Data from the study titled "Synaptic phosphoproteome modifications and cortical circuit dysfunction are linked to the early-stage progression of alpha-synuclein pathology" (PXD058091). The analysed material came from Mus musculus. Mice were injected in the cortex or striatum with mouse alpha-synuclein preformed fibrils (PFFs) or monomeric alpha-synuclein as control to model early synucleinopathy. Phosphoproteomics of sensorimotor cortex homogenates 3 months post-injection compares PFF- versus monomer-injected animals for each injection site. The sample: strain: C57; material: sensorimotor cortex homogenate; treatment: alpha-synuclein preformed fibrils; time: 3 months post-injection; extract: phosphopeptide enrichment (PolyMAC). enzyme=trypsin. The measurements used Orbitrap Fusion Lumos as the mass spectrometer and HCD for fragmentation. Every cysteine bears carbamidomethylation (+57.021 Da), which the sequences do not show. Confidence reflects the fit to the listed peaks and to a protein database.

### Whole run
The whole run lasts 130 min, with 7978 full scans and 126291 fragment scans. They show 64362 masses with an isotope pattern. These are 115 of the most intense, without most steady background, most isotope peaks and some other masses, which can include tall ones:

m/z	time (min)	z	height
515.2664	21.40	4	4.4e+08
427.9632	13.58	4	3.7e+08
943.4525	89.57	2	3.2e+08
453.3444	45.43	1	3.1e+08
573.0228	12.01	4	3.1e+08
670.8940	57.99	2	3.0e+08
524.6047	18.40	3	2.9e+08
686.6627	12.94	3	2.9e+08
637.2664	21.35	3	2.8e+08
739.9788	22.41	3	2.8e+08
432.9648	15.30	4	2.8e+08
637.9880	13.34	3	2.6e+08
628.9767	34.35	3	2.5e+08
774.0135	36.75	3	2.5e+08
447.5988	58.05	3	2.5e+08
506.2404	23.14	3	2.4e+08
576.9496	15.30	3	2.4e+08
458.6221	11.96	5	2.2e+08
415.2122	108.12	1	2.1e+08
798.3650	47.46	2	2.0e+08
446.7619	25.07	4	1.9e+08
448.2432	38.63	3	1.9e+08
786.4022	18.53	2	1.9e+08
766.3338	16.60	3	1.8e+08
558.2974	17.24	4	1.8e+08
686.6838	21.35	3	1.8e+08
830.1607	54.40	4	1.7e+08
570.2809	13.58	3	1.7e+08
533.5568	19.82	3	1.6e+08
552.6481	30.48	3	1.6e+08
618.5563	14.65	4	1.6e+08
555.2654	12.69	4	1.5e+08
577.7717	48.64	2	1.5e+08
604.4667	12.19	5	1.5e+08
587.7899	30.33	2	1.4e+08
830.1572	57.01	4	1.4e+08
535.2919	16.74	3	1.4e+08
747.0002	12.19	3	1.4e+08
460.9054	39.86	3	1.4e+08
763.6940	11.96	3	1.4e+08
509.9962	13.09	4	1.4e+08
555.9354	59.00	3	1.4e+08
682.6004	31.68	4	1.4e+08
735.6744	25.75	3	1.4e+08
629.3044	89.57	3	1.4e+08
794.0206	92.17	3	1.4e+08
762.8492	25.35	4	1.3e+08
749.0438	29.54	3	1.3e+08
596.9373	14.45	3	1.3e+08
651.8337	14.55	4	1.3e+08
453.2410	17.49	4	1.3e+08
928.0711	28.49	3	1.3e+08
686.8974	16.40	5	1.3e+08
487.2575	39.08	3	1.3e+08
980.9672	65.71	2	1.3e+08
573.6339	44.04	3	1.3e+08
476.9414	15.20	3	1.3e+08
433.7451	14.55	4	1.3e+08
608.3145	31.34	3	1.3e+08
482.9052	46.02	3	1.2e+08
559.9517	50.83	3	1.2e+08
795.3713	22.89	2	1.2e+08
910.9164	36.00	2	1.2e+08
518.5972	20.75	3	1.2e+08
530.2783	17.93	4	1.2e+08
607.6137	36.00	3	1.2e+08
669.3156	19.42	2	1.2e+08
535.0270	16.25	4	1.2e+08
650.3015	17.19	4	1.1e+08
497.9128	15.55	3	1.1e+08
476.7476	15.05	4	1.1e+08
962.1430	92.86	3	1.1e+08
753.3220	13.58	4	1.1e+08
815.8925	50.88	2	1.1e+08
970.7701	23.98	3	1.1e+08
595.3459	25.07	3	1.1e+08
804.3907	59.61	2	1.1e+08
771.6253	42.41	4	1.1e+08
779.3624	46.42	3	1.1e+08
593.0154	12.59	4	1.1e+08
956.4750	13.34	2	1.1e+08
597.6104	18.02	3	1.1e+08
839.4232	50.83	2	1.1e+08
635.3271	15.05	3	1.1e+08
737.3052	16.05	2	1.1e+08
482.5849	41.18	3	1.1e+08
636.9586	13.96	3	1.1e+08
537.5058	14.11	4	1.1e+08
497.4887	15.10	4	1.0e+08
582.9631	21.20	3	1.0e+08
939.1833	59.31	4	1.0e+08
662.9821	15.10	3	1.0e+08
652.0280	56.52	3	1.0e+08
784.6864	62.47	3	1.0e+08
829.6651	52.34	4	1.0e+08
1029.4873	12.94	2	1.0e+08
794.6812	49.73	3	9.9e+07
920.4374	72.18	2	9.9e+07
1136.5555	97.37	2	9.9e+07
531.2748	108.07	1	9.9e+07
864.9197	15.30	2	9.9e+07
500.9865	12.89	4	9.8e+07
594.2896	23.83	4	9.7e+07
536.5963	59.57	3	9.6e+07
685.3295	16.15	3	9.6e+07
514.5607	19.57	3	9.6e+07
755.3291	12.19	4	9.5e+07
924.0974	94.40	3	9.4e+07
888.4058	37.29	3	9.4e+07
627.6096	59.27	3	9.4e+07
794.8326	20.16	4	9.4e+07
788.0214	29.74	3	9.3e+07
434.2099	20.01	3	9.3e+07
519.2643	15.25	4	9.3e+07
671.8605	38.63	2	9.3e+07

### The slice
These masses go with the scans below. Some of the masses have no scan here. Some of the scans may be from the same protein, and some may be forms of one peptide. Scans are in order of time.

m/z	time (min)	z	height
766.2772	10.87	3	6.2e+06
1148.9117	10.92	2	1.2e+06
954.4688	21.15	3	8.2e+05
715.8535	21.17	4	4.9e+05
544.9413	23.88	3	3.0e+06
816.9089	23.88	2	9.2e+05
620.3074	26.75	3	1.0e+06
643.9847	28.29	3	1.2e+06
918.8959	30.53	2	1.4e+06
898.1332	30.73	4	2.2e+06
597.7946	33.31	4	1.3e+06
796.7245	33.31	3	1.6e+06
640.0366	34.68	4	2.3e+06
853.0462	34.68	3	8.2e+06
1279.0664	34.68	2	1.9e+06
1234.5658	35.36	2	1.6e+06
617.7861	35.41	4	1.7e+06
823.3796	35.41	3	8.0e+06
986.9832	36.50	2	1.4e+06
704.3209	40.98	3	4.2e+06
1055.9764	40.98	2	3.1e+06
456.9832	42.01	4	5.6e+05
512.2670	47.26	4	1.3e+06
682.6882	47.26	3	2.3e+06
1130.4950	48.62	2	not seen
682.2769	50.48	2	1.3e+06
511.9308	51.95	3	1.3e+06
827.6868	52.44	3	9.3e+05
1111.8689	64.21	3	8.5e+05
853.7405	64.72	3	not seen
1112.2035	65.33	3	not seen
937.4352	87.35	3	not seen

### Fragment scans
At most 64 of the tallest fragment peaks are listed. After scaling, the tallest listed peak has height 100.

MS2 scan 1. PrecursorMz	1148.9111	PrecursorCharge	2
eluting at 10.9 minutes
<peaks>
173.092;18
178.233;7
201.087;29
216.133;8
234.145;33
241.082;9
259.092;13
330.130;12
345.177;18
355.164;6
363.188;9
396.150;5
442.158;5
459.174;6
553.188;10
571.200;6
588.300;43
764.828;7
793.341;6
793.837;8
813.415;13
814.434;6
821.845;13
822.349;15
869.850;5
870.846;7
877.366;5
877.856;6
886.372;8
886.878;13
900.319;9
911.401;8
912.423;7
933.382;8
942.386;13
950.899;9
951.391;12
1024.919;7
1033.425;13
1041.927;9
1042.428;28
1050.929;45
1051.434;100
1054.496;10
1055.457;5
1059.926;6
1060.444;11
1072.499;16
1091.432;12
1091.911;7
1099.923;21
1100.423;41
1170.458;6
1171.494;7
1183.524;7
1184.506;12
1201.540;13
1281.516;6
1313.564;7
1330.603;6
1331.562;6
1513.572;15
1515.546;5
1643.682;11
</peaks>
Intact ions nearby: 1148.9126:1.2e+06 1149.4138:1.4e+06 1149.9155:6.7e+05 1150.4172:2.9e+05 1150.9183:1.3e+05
Peak assignments:
234.145  y2 +SK
363.188  y3 +E
588.300  y5 +PQ
911.401  y7 +RS[Phospho]
201.087  b2 +AE
330.130  b3 +E
459.174  b4 +E
216.133  y2-H2O
345.177  y3-H2O
1072.499  y10-H3PO4
1201.540  y11-H3PO4
1281.516  y11-H2O
870.846  y16-H3PO4^2
900.319  b9-H3PO4
173.092  a2
1099.923  prec-H3PO4^2
355.164  internal PQE
1100.423  prec-H3PO4^2+i
Call: AEEEGGS[Phospho]EEEGSDRS[Phospho]PQESK
ID confidence: 99%

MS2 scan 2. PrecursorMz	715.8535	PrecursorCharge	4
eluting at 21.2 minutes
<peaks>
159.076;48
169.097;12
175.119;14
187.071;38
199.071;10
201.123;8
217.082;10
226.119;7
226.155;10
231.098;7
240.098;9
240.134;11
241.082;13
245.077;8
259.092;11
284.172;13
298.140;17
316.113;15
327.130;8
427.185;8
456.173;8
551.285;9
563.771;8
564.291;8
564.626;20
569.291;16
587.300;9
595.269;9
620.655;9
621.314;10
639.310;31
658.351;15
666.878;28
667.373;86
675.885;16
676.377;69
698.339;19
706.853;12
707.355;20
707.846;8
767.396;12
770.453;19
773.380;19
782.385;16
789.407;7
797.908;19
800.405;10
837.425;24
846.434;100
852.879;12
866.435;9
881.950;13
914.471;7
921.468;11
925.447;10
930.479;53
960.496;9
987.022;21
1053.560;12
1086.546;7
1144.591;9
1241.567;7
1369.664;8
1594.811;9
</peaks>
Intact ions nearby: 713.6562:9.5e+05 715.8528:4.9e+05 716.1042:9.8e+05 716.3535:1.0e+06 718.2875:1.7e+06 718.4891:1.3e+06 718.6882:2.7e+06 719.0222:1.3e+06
Peak assignments:
284.172  y2 +HK
639.310  y5 +PEE
563.771  y9^2
1241.567  y10 +D
1369.664  y11 +K
1594.811  y13 +PK
797.908  y13^2
846.434  y14^2 +P
564.626  y14^3
881.950  y15^2 +A
930.479  y16^2 +P
620.655  y16^3
987.022  y17^2 +L
658.351  y17^3
1144.591  y20^2 +DTV
187.071  b2 +DA
316.113  b3 +E
837.425  y14-H2O^2
921.468  y16-H2O^2
159.076  a2
169.097  internal PA
199.071  internal DT-H2O
201.123  internal TV
217.082  internal DT
226.155  internal PK
231.098  internal TE
241.082  internal EE-H2O
259.092  internal EE
667.373  internal PPKKDT
Call: DAEEQDTVLPAPPKKDTEEKPEEHK
ID confidence: 99%

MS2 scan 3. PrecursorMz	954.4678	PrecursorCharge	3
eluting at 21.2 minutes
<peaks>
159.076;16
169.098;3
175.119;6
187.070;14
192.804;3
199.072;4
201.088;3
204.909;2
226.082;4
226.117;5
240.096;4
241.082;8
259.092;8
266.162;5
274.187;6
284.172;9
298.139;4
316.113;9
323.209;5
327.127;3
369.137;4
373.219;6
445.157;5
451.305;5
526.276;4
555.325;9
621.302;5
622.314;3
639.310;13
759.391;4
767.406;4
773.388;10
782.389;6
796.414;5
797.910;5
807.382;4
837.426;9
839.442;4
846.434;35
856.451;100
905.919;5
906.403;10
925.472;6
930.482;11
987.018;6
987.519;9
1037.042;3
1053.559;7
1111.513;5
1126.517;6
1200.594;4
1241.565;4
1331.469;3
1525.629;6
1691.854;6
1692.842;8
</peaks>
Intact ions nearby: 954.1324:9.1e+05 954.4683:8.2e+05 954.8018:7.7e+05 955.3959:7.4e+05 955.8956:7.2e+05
Peak assignments:
284.172  y2 +HK
639.310  y5 +PEE
767.406  y6 +K
1126.517  y9 +TEE
1241.565  y10 +D
797.910  y13^2 +PKK
1691.854  y14 +P
846.434  y14^2
930.482  y16^2 +PA
987.018  y17^2 +L
187.070  b2 +DA
316.113  b3 +E
445.157  b4 +E
266.162  y2-H2O
621.302  y5-H2O
837.426  y14-H2O^2
159.076  a2
323.209  internal PPK
451.305  internal PPKK
987.519  y17^2+i
Call: DAEEQDTVLPAPPKKDTEEKPEEHK selected as M+1
ID confidence: 98%

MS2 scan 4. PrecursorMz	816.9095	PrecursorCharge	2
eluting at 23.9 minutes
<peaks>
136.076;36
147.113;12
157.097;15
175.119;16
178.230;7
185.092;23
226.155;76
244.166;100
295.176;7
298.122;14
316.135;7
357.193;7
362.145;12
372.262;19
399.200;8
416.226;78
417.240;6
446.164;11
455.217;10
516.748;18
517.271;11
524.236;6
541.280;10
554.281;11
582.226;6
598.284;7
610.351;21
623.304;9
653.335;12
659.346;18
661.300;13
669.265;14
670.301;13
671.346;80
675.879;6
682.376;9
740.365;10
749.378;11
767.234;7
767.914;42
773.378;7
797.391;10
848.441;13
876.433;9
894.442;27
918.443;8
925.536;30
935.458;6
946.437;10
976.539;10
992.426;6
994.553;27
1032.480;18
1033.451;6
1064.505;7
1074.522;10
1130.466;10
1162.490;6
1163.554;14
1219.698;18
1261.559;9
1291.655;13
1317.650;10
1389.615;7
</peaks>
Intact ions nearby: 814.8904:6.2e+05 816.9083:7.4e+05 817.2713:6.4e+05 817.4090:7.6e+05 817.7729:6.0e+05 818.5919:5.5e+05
Peak assignments:
147.113  y1 +K
244.166  y2 +P
372.262  y3 +K
925.536  y8
659.346  y11^2 +PKS[Phospho]
185.092  b2 +SP
316.135  b3 +M
541.280  b5 +PK
1033.451  b9
1162.490  b10 +E
1261.559  b11 +V
226.155  y2-H2O
994.553  y9-H3PO4
1074.522  y9-H2O
1219.698  y11-H3PO4
610.351  y11-H3PO4^2
675.879  y12-H3PO4^2
298.122  b3-H2O
935.458  b9-H3PO4
1064.505  b10-H3PO4
157.097  a2
767.914  prec-H3PO4^2
357.193  internal MPK
455.217  internal PVEE
554.281  internal PVEEV
682.376  internal PVEEVK
Call: SPMPKS[Phospho]PVEEVKPK
ID confidence: 99%

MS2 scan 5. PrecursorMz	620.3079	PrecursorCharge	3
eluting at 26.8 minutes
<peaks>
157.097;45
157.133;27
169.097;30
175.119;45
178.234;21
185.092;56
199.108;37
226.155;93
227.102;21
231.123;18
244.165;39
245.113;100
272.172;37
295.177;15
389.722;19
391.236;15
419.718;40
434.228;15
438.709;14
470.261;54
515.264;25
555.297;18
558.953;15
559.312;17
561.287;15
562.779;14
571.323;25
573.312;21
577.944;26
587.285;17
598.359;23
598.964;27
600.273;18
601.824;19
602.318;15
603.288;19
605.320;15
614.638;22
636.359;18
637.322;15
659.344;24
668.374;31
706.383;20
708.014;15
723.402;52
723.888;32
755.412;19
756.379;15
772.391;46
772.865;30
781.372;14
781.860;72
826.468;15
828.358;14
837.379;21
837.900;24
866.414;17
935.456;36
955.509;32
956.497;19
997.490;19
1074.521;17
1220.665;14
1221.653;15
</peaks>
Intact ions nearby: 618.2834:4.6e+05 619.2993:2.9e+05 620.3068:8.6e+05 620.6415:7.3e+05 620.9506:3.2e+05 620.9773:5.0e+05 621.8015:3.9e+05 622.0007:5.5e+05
Relative to scan 4, this peptide measures about 226.10 Da heavier. Shared peaks include scan 4's b2. Shifted by that mass, divided by the ion's charge: that scan's y2 to 470.261 (y4 here), y3 to 598.359 (y5 here), y11^2 to 772.391 (y13^2 here).
Peak assignments:
245.113  y2 +PE
470.261  y4 +PK
598.359  y5 +K
826.468  y7 +EV
955.509  y8 +E
772.391  y13^2
515.264  y13^3
185.092  b2 +SP
227.102  y2-H2O
723.402  y13-H3PO4^2
157.097  a2
Call: SPMPKS[Phospho]PVEEVKPKPE
ID confidence: 99%

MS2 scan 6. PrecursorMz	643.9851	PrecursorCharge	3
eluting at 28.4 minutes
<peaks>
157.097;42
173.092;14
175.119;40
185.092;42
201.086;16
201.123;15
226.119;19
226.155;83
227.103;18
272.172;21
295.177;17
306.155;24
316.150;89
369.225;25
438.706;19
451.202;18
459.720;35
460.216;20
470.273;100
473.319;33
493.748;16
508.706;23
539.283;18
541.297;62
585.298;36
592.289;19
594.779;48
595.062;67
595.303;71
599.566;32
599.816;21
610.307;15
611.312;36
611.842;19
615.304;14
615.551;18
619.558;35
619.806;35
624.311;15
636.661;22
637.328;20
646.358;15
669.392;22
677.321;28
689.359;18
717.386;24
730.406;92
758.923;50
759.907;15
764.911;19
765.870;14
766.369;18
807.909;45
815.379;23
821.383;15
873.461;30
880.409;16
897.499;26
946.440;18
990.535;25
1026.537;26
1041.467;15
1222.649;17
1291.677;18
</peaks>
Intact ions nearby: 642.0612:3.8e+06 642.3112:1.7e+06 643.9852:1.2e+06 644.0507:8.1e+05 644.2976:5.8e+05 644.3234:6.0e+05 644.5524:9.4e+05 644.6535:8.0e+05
Against scan 5, this peptide measures about 71.03 Da heavier. Shared peaks include scan 5's b2. Shifted by that mass: that scan's y2 to 316.150 (y3 here), y4 to 541.297 (y5 here), y5 to 669.392 (y6 here), y7 to 897.499 (y8 here), y8 to 1026.537 (y9 here).
Peak assignments:
316.150  y3 +PEA
541.297  y5 +PK
669.392  y6 +K
897.499  y8 +EV
1026.537  y9 +E
1222.649  y11 +PV
611.842  y11^2
185.092  b2 +SP
807.909  b14^2
201.086  y2-H2O
646.358  y12-H3PO4^2
610.307  b6-H3PO4
508.706  b9-NH3^2
1291.677  b12-H3PO4
758.923  b14-H3PO4^2
157.097  a2
Call: SPMPKS[Phospho]PVEEVKPKPEA
ID confidence: 99%

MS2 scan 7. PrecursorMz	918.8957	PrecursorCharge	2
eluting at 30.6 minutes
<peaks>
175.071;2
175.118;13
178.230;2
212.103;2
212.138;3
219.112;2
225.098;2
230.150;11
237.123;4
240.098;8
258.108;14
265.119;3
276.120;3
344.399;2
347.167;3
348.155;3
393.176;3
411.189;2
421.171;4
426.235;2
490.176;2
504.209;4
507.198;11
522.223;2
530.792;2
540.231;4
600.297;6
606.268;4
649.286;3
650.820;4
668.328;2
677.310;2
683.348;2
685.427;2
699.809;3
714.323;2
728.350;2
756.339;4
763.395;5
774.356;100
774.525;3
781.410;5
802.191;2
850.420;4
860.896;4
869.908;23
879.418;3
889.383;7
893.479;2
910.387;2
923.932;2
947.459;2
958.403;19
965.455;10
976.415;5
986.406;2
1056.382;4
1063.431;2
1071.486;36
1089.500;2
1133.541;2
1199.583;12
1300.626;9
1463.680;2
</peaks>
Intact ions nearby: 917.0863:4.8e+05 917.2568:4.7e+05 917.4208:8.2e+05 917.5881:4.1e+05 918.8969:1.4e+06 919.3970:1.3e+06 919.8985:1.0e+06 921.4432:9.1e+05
Peak assignments:
175.118  y1 +R
347.167  y3 +GD
507.198  y4 +C
606.268  y5 +V
677.310  y6 +A
774.356  y7 +P
889.383  y8 +D
1056.382  y9 +S[Phospho]
649.286  y11^2 +KL
699.809  y12^2 +T
175.071  b2 +SS
276.120  b3 +T
540.231  b5 +YT
668.328  b6 +K
781.410  b7 +L
1063.431  b9 +S[Phospho]D
490.176  y4-NH3
756.339  y7-H2O
958.403  y9-H3PO4
1071.486  y10-H3PO4
1199.583  y11-H3PO4
600.297  y11-H3PO4^2
1300.626  y12-H3PO4
650.820  y12-H3PO4^2
1463.680  y13-H3PO4
258.108  b3-H2O
421.171  b4-H2O
522.223  b5-H2O
763.395  b7-H2O
965.455  b9-H3PO4
1133.541  b11-H3PO4
869.908  prec-H3PO4^2
910.387  prec-NH3^2
212.138  internal TK-H2O
230.150  internal TK
237.123  internal TY-CO
265.119  internal TY
Call: SSTYTKLS[Phospho]DPAVCGDR
ID confidence: 99%

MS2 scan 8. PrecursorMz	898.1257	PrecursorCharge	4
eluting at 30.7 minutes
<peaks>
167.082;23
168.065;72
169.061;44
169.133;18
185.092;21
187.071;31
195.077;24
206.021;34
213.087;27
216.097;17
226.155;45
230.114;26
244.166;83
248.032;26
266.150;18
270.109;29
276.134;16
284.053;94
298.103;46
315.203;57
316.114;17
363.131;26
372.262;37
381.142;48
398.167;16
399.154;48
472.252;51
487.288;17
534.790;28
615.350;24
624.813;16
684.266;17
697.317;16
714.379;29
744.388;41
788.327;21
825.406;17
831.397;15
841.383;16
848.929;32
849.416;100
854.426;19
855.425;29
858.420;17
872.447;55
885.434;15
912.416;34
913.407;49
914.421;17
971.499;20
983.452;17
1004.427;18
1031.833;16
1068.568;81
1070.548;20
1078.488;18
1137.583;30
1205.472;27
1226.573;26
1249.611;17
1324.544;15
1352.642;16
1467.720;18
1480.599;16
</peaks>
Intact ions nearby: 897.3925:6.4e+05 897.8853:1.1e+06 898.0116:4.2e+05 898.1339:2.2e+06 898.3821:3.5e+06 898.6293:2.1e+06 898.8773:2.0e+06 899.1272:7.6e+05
Peak assignments:
244.166  y2 +PK
372.262  y3 +K
487.288  y4 +D
615.350  y5 +Q
744.388  y6 +E
872.447  y7 +Q
1068.568  y9 +PV
534.790  y9^2
187.071  b2 +EG
316.114  b3 +E
226.155  y2-H2O
855.425  y7-NH3
1137.583  y10-H3PO4
169.061  b2-H2O
298.103  b3-H2O
399.154  b4-H2O
697.317  internal PVQEQD
Call: EGETQSGTFEHESQSDFQNSQS[Phospho]PVQEQDKPK selected as M+1
ID confidence: 35%
Could also be: EGETQS[Phospho]GTFEHESQSDFQN[Deamidated]SQSPVQEQDKPK, probability 15%; EGETQSGTFEHES[Phospho]QSDFQNSQSPVQEQDKPK selected as M+1, probability 5%; EGETQSGTFEHESQS[Phospho]DFQNSQSPVQEQDKPK selected as M+1, probability 5%

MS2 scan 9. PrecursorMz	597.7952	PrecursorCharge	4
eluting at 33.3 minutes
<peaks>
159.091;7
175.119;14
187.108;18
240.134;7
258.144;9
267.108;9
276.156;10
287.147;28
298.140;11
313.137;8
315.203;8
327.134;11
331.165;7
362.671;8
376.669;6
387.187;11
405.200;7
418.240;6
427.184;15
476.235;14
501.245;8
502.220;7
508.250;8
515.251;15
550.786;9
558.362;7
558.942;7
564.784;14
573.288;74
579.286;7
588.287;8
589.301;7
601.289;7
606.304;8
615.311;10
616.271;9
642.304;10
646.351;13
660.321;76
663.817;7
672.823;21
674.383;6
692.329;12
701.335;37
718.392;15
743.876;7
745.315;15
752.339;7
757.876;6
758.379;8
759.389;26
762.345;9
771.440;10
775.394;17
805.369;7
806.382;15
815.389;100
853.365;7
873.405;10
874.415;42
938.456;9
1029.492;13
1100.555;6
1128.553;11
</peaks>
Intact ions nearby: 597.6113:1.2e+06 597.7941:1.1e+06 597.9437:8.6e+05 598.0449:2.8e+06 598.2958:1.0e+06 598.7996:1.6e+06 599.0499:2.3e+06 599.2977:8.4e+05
Peak assignments:
276.156  y2 +EK
405.200  y3 +E
476.235  y4 +A
573.288  y5 +P
287.147  y5^2
660.321  y6 +S
759.389  y7 +V
874.415  y8 +D
758.379  y15^2
616.271  b6
745.315  b7 +E
873.405  b8 +K
1029.492  b10 +GV
515.251  b10^2
564.784  b11^2 +V
615.311  b12^2 +T
672.823  b13^2 +N[Deamidated]
701.335  b14^2 +G
757.876  b15^2 +L
815.389  b16^2 +D
258.144  y2-H2O
387.187  y3-H2O
642.304  y6-H2O
606.304  b12-H2O^2
663.817  b13-H2O^2
692.329  b14-H2O^2
806.382  b16-H2O^2
187.108  internal VS
298.140  internal PAE
427.184  internal PAEE
Call: GSGREEEKGVVTN[Deamidated]GLDVSPAEEK
ID confidence: 98%

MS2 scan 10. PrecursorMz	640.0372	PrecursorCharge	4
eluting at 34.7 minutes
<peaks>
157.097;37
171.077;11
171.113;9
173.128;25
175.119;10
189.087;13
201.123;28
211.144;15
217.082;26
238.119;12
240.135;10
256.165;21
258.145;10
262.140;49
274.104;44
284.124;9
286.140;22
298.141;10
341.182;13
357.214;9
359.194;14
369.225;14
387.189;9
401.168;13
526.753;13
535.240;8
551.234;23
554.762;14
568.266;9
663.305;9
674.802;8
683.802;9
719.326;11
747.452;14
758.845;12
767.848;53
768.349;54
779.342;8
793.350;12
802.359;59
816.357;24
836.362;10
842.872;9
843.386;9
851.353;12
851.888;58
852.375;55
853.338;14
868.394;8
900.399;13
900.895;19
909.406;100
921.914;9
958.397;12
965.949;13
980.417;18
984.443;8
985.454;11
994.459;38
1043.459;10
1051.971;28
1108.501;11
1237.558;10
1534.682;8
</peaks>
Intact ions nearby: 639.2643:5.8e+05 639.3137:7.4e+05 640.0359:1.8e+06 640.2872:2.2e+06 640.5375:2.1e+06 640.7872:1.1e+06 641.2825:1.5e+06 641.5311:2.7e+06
Peak assignments:
262.140  y2 +DK
189.087  y3^2 +D
551.234  y5 +SS
980.417  y9
1108.501  y10 +K
554.762  y10^2
1237.558  y11 +E
683.802  y12^2 +E
719.326  y13^2 +A
1534.682  y14 +P
767.848  y14^2
851.353  y15^2 +S[Phospho]
900.895  y16^2 +V
958.397  y17^2 +D
1043.459  y19^2 +GL
157.097  b2 +GV
256.165  b3 +V
357.214  b4 +T
674.802  y12-H2O^2
758.845  y14-H2O^2
802.359  y15-H3PO4^2
851.888  y16-H3PO4^2
909.406  y17-H3PO4^2
965.949  y18-H3PO4^2
994.459  y19-H3PO4^2
1051.971  y20-H3PO4^2
171.113  internal GL
173.128  internal VT-CO
201.123  internal VT
217.082  internal TN[Deamidated]
240.135  internal EK-H2O
258.145  internal EK
274.104  internal TN[Deamidated]G
286.140  internal N[Deamidated]GL
298.141  internal PAE
387.189  internal EEK
401.168  internal N[Deamidated]GLD
768.349  y14^2+i
Call: GVVTN[Deamidated]GLDVS[Phospho]PAEEKKGEDSSDDK
ID confidence: 85%

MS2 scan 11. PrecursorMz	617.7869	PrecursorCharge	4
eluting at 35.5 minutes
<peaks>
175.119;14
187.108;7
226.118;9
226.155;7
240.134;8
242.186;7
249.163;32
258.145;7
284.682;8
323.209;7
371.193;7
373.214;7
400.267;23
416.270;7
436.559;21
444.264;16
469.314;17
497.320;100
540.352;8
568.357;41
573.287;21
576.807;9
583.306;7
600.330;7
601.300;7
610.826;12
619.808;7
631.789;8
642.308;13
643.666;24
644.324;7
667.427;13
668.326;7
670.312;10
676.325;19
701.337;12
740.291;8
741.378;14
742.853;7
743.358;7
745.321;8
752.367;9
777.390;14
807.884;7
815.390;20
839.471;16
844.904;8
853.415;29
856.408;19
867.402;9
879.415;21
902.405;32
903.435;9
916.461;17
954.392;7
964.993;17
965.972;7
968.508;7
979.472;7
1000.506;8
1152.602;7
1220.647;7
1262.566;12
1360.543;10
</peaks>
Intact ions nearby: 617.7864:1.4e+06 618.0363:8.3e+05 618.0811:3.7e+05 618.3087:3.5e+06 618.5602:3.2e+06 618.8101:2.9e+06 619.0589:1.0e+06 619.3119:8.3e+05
Relative to scan 9, this peptide measures about 79.97 Da heavier. Shared peaks include scan 9's b7, b14^2, b16^2 and y5. Shifted by that mass: that scan's y6 to 740.291, y8 to 954.392.
Peak assignments:
573.287  y5
740.291  y6 +S[Phospho]
954.392  y8 +DV
745.321  b7
701.337  b14^2
815.390  b16^2 +LD
258.145  y2-H2O
642.308  y6-H3PO4
741.378  y7-H3PO4
371.193  y7-H3PO4^2
856.408  y8-H3PO4
853.415  y16-H2O^2
Call: GSGREEEKGVVTN[Deamidated]GLDVS[Phospho]PAEEK
ID confidence: 90%

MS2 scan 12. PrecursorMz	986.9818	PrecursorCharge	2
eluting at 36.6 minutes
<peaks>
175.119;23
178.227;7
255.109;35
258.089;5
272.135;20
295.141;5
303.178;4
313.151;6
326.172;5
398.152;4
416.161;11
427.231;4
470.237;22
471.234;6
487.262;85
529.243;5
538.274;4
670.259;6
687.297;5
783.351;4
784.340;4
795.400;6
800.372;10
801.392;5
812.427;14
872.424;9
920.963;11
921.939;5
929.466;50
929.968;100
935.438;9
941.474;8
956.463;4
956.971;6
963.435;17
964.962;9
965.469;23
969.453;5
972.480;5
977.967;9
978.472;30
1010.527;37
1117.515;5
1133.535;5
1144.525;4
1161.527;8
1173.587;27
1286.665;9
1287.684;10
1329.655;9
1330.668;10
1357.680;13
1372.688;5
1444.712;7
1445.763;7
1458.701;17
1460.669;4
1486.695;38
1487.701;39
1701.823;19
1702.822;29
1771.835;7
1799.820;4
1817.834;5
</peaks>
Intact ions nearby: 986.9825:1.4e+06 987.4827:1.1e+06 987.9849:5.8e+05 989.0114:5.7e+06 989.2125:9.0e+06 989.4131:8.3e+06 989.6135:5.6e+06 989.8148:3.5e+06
Peak assignments:
175.119  y1 +R
303.178  y2 +Q
487.262  y4 +PS
812.427  y7 +PVE
1010.527  y9 +PT
1173.587  y10 +Y
1286.665  y11 +I
1701.823  y15
929.466  y16^2 +R
272.135  b2 +DR
800.372  b7
963.435  b8 +Y
1161.527  b10 +PT
1486.695  b13 +PVE
470.237  y4-NH3
795.400  y7-NH3
255.109  b2-NH3
670.259  b6-NH3
783.351  b7-NH3
935.438  a8
1133.535  a10
1458.701  a13
977.967  prec-H2O^2
978.472  prec-NH3^2
258.089  internal PC
295.141  internal PSQ-H2O
313.151  internal PSQ
326.172  internal PVE
416.161  internal PCSA
529.243  internal PCSAI
929.968  y16^2+i
1487.701  b13+i
1702.822  y15+i
Call: DRPCSAIYPTPVEPSQR
ID confidence: 99%

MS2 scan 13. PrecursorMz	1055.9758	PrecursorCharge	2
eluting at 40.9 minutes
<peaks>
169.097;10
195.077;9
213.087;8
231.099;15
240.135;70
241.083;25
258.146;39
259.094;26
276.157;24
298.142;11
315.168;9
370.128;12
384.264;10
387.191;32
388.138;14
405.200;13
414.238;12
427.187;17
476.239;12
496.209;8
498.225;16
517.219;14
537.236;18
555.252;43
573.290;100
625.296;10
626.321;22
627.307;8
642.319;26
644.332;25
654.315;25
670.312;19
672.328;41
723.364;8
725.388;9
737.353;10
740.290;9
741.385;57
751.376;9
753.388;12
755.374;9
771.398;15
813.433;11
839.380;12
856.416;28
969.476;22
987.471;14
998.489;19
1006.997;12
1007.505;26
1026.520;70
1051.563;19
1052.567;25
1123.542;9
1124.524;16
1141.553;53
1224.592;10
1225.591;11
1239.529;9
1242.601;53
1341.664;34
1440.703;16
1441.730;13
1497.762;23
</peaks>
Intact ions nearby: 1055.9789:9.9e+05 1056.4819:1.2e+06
Against scan 11, this peptide measures about 357.18 Da lighter. Recurring here: scan 11's y5 and y6. Moved by the same mass: scan 11's b7 to 388.138 (b3 here).
Peak assignments:
276.157  y2 +EK
405.200  y3 +E
476.239  y4 +A
573.290  y5 +P
740.290  y6 +S[Phospho]
1239.529  y11
259.094  b2 +EE
388.138  b3 +E
672.328  b6 +KGV
771.398  b7 +V
987.471  b9 +TN[Deamidated]
258.146  y2-H2O
387.191  y3-H2O
642.319  y6-H3PO4
741.385  y7-H3PO4
856.416  y8-H3PO4
1026.520  y10-H3PO4
1141.553  y11-H3PO4
1242.601  y12-H3PO4
1341.664  y13-H3PO4
1497.762  y15-H3PO4
813.433  y16-H3PO4^2
241.083  b2-H2O
370.128  b3-H2O
498.225  b4-H2O
555.252  b5-H2O
654.315  b6-H2O
753.388  b7-H2O
969.476  b9-H2O
1440.703  b14-H3PO4
231.099  a2
644.332  a6
1006.997  prec-H3PO4^2
169.097  internal PA
298.142  internal PAE
315.168  internal EKG
384.264  internal KGVV
414.238  internal EKGV
427.187  internal PAEE
1007.505  prec-H3PO4^2+i
Call: EEEKGVVTN[Deamidated]GLDVS[Phospho]PAEEK
ID confidence: 90%

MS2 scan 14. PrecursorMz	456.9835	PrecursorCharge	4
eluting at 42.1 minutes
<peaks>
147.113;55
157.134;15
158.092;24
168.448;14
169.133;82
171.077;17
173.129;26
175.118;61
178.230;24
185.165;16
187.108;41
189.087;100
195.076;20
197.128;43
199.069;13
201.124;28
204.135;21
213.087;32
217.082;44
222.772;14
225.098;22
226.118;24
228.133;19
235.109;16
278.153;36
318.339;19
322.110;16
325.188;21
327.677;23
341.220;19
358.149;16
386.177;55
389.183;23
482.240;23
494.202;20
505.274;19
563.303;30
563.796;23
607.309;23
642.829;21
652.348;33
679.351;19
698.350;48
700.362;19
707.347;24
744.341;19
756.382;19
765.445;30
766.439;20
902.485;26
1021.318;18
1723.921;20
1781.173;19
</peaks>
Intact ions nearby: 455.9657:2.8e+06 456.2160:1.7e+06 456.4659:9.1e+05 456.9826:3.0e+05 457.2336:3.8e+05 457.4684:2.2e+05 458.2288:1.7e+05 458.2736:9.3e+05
Peak assignments:
147.113  y1 +K
278.153  y2 +M
505.274  y4 +VQ
652.348  y5 +F
902.485  y7 +HL
563.796  y9^2 +SH
607.309  y10^2 +S
642.829  y11^2 +A
217.082  b2 +DT
389.183  y3-NH3
698.350  y12-NH3^2
199.069  b2-H2O
189.087  a2
325.188  internal PVQ
Call: DTPVQASSHHLFVQMK
ID confidence: 99%

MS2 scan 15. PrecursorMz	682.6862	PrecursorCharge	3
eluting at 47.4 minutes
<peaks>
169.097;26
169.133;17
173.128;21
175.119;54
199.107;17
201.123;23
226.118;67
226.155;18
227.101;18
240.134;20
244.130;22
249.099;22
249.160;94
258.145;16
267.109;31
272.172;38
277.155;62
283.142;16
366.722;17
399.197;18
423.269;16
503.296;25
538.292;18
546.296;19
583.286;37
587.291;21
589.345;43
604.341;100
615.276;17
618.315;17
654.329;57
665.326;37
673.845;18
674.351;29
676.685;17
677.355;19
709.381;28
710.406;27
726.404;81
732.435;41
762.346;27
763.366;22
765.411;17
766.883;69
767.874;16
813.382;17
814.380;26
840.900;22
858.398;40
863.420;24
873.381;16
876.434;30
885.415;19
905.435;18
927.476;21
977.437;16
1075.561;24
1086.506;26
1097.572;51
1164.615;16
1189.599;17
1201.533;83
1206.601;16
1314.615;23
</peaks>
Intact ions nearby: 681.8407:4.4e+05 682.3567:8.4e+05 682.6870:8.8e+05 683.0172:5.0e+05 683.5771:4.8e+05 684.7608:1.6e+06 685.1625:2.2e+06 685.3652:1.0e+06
Peak assignments:
175.119  y1 +R
503.296  y4 +QLS
604.341  y5 +T
732.435  y6 +K
366.722  y6^2
538.292  y9^2 +DDL
858.398  b7
1086.506  b9 +ID
1201.533  b10 +D
1314.615  b11 +L
676.685  prec-H2O^3
Call: LQDRDTEIDDLKTQLSR
ID confidence: 99%

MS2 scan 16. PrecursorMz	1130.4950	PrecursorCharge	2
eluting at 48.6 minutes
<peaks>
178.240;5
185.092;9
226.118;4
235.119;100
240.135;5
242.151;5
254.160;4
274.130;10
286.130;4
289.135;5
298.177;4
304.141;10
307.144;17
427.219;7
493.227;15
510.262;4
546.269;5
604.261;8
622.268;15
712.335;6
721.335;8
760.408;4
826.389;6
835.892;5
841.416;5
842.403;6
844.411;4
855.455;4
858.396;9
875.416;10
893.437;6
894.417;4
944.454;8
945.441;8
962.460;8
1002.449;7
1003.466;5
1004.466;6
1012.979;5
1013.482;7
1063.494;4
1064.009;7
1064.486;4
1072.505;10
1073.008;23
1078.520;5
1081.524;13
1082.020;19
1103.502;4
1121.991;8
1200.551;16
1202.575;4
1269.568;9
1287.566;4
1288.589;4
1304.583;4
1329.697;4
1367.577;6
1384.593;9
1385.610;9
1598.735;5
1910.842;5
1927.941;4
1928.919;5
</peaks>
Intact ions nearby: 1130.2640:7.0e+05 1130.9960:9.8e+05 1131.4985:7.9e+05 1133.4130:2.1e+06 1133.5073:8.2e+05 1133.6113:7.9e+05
Peak assignments:
307.144  y2 +CK
493.227  y3 +W
622.268  y4 +E
721.335  y5 +V
858.396  y6 +H
945.441  y7 +S
1002.449  y8 +G
1103.502  y9 +T
1200.551  y10 +P
235.119  b2 +HP
893.437  b8
289.135  y2-H2O
604.261  y4-H2O
1269.568  y11-H3PO4
1598.735  y14-H3PO4
1012.979  y18-H3PO4^2
304.141  b3-H2O
546.269  b5-H2O
760.408  b7-H2O
875.416  b8-H2O
962.460  b9-H3PO4
1384.593  b13-H2O
1121.991  prec-NH3^2
185.092  internal PS
298.177  internal PSI
427.219  internal PSIE
1013.482  y18-H3PO4^2+i
Call: HPSIETLDS[Phospho]PTGSHVEWCK
ID confidence: 99%

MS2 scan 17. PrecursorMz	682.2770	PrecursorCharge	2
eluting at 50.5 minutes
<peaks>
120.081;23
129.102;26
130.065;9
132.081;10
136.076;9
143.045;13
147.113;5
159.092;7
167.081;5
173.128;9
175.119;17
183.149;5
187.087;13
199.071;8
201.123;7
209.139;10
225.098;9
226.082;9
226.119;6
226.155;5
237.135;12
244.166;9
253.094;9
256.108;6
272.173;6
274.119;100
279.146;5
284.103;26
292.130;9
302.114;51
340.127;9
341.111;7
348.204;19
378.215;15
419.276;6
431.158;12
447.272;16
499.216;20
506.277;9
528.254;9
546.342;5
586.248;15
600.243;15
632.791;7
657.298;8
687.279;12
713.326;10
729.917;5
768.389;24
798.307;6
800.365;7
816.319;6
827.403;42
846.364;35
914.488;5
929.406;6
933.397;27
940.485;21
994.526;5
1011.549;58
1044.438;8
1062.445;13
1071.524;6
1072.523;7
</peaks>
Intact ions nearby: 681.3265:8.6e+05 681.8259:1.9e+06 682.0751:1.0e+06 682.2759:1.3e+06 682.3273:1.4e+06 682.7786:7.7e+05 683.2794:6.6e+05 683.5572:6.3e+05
Peak assignments:
499.216  y4
586.248  y5 +S
846.364  y7 +PY
933.397  y8 +S
1062.445  y9 +E
302.114  b2 +DW
431.158  b3 +E
1044.438  y9-H2O
284.103  b2-H2O
274.119  a2
340.127  internal SHD
600.243  internal PYSHD
713.326  internal PYSHDL
136.076  imm. Y
159.092  imm. W
Call: DWESPYSHDLD
ID confidence: 99%

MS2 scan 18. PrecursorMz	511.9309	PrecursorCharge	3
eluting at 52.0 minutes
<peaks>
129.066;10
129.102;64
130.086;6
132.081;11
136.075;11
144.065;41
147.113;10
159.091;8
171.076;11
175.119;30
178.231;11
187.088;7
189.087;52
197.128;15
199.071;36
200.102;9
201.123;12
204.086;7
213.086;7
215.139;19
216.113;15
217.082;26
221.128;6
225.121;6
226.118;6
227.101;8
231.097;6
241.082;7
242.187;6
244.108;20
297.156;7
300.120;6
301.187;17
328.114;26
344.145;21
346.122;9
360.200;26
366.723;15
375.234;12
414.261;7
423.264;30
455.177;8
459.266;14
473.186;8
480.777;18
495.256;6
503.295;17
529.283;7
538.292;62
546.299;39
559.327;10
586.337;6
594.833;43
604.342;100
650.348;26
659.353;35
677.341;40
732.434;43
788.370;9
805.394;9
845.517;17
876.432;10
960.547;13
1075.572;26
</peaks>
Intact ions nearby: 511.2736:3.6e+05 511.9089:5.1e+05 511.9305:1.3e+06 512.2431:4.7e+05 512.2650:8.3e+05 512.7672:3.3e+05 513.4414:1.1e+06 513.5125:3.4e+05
Against scan 15, the neutral mass is about 512.27 Da lighter. Shared peaks include that scan's y1, y4, y5, y6, y6^2 and y9^2. Moved by the same mass: that scan's b7 to 346.122 (b3 here).
Peak assignments:
175.119  y1 +R
375.234  y3 +LS
503.295  y4 +Q
604.342  y5 +T
732.434  y6 +K
366.723  y6^2
845.517  y7 +L
423.264  y7^2
960.547  y8 +D
480.777  y8^2
1075.572  y9 +D
538.292  y9^2
594.833  y10^2 +I
659.353  y11^2 +E
217.082  b2 +DT
346.122  b3 +E
586.337  y5-H2O
414.261  y7-H2O^2
529.283  y9-H2O^2
650.348  y11-H2O^2
199.071  b2-H2O
328.114  b3-H2O
189.087  a2
201.123  internal LS
213.086  internal TE-H2O
231.097  internal TE
242.187  internal LK
344.145  internal IDD
473.186  internal EIDD
Call: DTEIDDLKTQLSR
ID confidence: 99%

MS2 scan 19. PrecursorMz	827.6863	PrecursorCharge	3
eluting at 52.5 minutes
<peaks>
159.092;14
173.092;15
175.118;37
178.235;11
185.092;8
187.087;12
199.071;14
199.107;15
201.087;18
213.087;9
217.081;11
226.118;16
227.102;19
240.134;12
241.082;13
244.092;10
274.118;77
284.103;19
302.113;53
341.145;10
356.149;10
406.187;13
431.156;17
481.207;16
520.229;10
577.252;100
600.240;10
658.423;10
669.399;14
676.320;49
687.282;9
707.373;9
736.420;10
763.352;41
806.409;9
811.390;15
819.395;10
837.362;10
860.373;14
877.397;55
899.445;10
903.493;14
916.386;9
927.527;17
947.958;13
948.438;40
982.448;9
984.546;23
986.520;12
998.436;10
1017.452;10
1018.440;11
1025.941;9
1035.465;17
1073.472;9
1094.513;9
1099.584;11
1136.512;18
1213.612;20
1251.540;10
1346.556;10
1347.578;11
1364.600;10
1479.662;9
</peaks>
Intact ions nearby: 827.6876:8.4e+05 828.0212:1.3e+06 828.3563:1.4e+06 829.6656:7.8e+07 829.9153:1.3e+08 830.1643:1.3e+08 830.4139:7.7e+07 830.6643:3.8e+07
Peak assignments:
175.118  y1 +R
406.187  y3 +AC
520.229  y4 +N
577.252  y5 +G
676.320  y6 +V
763.352  y7 +S
877.397  y8 +N
948.438  y9 +A
1035.465  y10 +S
1136.512  y11 +T
1251.540  y12 +D
1479.662  y14 +DL
1025.941  y19^2
302.113  b2 +DW
431.156  b3 +E
860.373  y8-NH3
1017.452  y10-H2O
1018.440  y10-NH3
284.103  b2-H2O
274.118  a2
185.092  internal SP
199.071  internal ES-H2O
217.081  internal ES
481.207  internal HDLD
600.240  internal PYSHD
159.092  imm. W
Call: DWESPYSHDLDTSANSVGNACR
ID confidence: 99%

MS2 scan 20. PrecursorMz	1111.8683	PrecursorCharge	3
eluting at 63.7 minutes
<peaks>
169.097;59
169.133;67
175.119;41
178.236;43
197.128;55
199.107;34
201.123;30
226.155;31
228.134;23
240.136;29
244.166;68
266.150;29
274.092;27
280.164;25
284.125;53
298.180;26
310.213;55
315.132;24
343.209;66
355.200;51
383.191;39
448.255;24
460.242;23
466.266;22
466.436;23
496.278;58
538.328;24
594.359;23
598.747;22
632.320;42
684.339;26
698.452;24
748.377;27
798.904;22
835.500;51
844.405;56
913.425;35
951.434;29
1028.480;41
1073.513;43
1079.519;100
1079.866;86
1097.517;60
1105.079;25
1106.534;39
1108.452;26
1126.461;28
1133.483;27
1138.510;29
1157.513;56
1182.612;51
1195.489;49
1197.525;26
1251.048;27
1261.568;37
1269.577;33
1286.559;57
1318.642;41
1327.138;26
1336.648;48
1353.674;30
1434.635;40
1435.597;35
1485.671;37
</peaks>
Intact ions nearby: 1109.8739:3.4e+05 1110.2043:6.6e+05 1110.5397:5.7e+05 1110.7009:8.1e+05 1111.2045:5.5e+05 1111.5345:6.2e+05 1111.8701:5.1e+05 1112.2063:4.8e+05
Peak assignments:
175.119  y1 +R
343.209  y3 +PA
1126.461  y12
698.452  b6
835.500  b7 +H
1182.612  b10 +SME
684.339  y8-H3PO4
1028.480  y12-H3PO4
1108.452  y12-H2O
1157.513  y13-H3PO4
1286.559  y14-H3PO4
1485.671  y16-H3PO4
1197.525  y24-H2O^2
1269.577  y26-H3PO4^2
228.134  internal GVA
Call: KLETLLHSMEVAQNGVAKEEGTGESAGGS[Phospho]PAR
ID confidence: 70%
Could also be: KLETLLHSMEVAQNGVAKEEGTGES[Phospho]AGGSPAR, probability 20%
Positional isomers that this scan does not fully resolve.

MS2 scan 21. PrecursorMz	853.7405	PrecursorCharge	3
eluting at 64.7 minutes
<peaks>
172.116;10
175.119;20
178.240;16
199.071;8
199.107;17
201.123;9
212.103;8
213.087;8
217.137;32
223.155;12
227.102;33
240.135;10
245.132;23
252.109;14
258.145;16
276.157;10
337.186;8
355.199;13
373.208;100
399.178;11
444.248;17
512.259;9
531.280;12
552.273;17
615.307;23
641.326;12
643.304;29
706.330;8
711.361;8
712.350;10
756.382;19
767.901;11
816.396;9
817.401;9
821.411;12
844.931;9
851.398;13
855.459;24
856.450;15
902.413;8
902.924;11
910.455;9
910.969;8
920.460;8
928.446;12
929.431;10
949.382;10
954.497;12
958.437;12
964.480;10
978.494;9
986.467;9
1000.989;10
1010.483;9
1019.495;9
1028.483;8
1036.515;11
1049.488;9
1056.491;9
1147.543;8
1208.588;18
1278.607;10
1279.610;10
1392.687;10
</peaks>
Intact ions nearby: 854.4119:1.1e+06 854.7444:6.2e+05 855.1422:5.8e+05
Peak assignments:
276.157  y2 +EK
373.208  y3 +P
444.248  y4 +A
531.280  y5 +S
855.459  y8 +PNL
816.396  y15^2
902.413  y17^2 +GD
245.132  b2 +ML
643.304  b5 +FNH
756.382  b6 +I
928.446  b8 +GD
1056.491  b10 +GA
958.437  b17^2
258.145  y2-H2O
355.199  y3-H2O
978.494  y19-H3PO4^2
1049.488  b19-H2O^2
217.137  a2
615.307  a5
199.107  internal PE-CO
201.123  internal LS
212.103  internal PN
213.087  internal DP
227.102  internal PE
252.109  internal NH
399.178  internal FNH
Call: MLFNHIGDGALPRS[Phospho]DPNLSAPEK
ID confidence: 99%

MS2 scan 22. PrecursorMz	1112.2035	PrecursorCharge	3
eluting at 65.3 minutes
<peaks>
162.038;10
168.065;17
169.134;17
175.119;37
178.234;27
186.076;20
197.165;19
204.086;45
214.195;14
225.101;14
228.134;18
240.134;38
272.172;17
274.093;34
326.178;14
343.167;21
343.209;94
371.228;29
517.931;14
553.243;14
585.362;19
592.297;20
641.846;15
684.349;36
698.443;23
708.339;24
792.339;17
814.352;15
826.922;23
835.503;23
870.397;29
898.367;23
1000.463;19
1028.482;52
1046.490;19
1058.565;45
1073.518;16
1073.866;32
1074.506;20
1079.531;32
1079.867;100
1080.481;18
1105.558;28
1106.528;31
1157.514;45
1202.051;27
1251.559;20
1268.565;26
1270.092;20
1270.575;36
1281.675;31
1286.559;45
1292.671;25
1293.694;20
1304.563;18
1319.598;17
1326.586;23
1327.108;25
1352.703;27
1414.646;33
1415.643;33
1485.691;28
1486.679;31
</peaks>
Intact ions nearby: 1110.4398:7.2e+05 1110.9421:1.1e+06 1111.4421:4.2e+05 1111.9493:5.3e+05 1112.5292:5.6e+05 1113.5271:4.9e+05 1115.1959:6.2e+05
Peak assignments:
175.119  y1 +R
343.209  y3 +PA
792.339  y16^2
371.228  b3 +KLE
585.362  b5 +TL
698.443  b6 +L
835.503  b7 +H
1281.675  b11
326.178  y3-NH3
684.349  y8-H3PO4
1028.482  y12-H3PO4
1157.514  y13-H3PO4
1286.559  y14-H3PO4
1414.646  y15-H3PO4
1485.691  y16-H3PO4
214.195  a2
228.134  internal GVA
1415.643  y15-H3PO4+i
Call: KLETLLHSMEVAQNGVAKEEGTGESAGGS[Phospho]PAR selected as M+1
ID confidence: 75%
Could also be: KLETLLHSMEVAQNGVAKEEGTGES[Phospho]AGGSPAR selected as M+1, probability 15%
Positional isomers that this scan does not fully resolve.

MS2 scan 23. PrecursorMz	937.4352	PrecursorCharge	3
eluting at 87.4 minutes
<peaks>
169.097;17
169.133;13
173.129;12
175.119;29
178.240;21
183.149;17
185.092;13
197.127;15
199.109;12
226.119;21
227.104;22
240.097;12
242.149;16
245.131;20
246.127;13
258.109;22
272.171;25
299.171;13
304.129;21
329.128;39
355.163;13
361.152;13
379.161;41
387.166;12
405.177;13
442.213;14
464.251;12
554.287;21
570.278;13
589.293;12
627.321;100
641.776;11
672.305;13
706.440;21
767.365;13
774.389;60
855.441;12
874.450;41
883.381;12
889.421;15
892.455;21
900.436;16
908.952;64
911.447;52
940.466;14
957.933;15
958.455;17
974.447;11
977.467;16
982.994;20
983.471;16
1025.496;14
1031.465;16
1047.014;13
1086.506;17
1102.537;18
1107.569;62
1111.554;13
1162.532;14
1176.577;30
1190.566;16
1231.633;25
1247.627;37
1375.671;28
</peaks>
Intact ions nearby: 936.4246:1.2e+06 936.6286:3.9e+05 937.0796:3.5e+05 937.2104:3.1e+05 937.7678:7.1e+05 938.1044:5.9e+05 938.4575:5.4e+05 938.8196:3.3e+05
Peak assignments:
175.119  y1 +R
272.171  y2 +P
627.321  y6
774.389  y7 +F
911.447  y8 +H
1107.569  y10 +PV
554.287  y10^2
957.933  y17^2
1031.465  y18^2 +F
379.161  b4
1247.627  y12-H3PO4
908.952  y17-H3PO4^2
1047.014  y19-H3PO4^2
304.129  b3-H2O
361.152  b4-H2O
169.097  internal PA
169.133  internal PV-CO
185.092  internal SP
197.127  internal PV
240.097  internal QE-H2O
242.149  internal IQ
245.131  internal FP
258.109  internal QE
299.171  internal GIQ
329.128  internal PAC
387.166  internal QEF-H2O
405.177  internal QEF
442.213  internal PACI
Call: SSFGIQEFPACIQAS[Phospho]PVHFPNGSPR
ID confidence: 99%

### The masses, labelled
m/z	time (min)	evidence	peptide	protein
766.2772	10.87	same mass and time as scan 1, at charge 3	AEEEGGS[Phospho]EEEGSDRS[Phospho]PQESK	Nefm
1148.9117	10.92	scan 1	AEEEGGS[Phospho]EEEGSDRS[Phospho]PQESK	Nefm
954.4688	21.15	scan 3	DAEEQDTVLPAPPKKDTEEKPEEHK selected as M+1	Ccsap
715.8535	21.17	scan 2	DAEEQDTVLPAPPKKDTEEKPEEHK	Ccsap
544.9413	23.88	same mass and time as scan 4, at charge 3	SPMPKS[Phospho]PVEEVKPK	Nefm
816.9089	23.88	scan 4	SPMPKS[Phospho]PVEEVKPK	Nefm
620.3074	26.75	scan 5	SPMPKS[Phospho]PVEEVKPKPE	Nefm
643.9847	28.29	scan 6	SPMPKS[Phospho]PVEEVKPKPEA	Nefm
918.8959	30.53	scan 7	SSTYTKLS[Phospho]DPAVCGDR	Snph
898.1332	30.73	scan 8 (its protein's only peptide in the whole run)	EGETQSGTFEHESQSDFQNSQS[Phospho]PVQEQDKPK selected as M+1 (only a guess)	Rbm6, if the peptide is right (rests on one peptide)
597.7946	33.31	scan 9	GSGREEEKGVVTN[Deamidated]GLDVSPAEEK	Nefm
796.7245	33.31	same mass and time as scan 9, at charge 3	GSGREEEKGVVTN[Deamidated]GLDVSPAEEK	Nefm
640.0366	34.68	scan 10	GVVTN[Deamidated]GLDVS[Phospho]PAEEKKGEDSSDDK	Nefm
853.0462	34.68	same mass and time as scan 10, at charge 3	GVVTN[Deamidated]GLDVS[Phospho]PAEEKKGEDSSDDK	Nefm
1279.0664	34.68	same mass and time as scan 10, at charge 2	GVVTN[Deamidated]GLDVS[Phospho]PAEEKKGEDSSDDK	Nefm
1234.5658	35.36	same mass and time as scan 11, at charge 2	GSGREEEKGVVTN[Deamidated]GLDVS[Phospho]PAEEK	Nefm
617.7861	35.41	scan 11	GSGREEEKGVVTN[Deamidated]GLDVS[Phospho]PAEEK	Nefm
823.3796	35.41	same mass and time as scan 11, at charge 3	GSGREEEKGVVTN[Deamidated]GLDVS[Phospho]PAEEK	Nefm
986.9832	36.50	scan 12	DRPCSAIYPTPVEPSQR	Dock4
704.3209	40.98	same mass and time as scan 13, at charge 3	EEEKGVVTN[Deamidated]GLDVS[Phospho]PAEEK	Nefm
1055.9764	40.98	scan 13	EEEKGVVTN[Deamidated]GLDVS[Phospho]PAEEK	Nefm
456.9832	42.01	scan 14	DTPVQASSHHLFVQMK	Dock4
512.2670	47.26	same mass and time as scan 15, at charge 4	LQDRDTEIDDLKTQLSR	Snph
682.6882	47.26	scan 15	LQDRDTEIDDLKTQLSR	Snph
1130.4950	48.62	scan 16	HPSIETLDS[Phospho]PTGSHVEWCK	Mtmr1
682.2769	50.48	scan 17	DWESPYSHDLD	Pld3
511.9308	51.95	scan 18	DTEIDDLKTQLSR	Snph
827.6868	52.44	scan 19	DWESPYSHDLDTSANSVGNACR	Pld3
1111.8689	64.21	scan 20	KLETLLHSMEVAQNGVAKEEGTGESAGGS[Phospho]PAR (site uncertain)	Snph
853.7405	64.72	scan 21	MLFNHIGDGALPRS[Phospho]DPNLSAPEK	Dock4
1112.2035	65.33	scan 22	KLETLLHSMEVAQNGVAKEEGTGESAGGS[Phospho]PAR selected as M+1 (site uncertain)	Snph
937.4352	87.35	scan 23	SSFGIQEFPACIQAS[Phospho]PVHFPNGSPR	Dock4

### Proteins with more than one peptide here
- Scans 1, 4, 5, 6, 9, 10, 11 and 13: 7 peptides of Neurofilament medium polypeptide (Nefm, P08553). These scans cover residues 605-621, 709-728 and 752-783 of its 848 residues.
- Scans 7, 15, 18, 20 and 22: 4 peptides of Syntaphilin (Snph, Q80U23). These scans cover residues 100-116, 176-207 and 212-227 of its 495 residues.
- Scans 12, 14, 21 and 23: 4 peptides of Dedicator of cytokinesis protein 4 (Dock4, P59764). These scans cover residues 192-207, 1594-1618 and 1729-1768 of its 1978 residues.
- Scans 17 and 19: 2 peptides of 5'-3' exonuclease PLD3 (Pld3, O35405). These scans cover residues 465-486 of its 488 residues.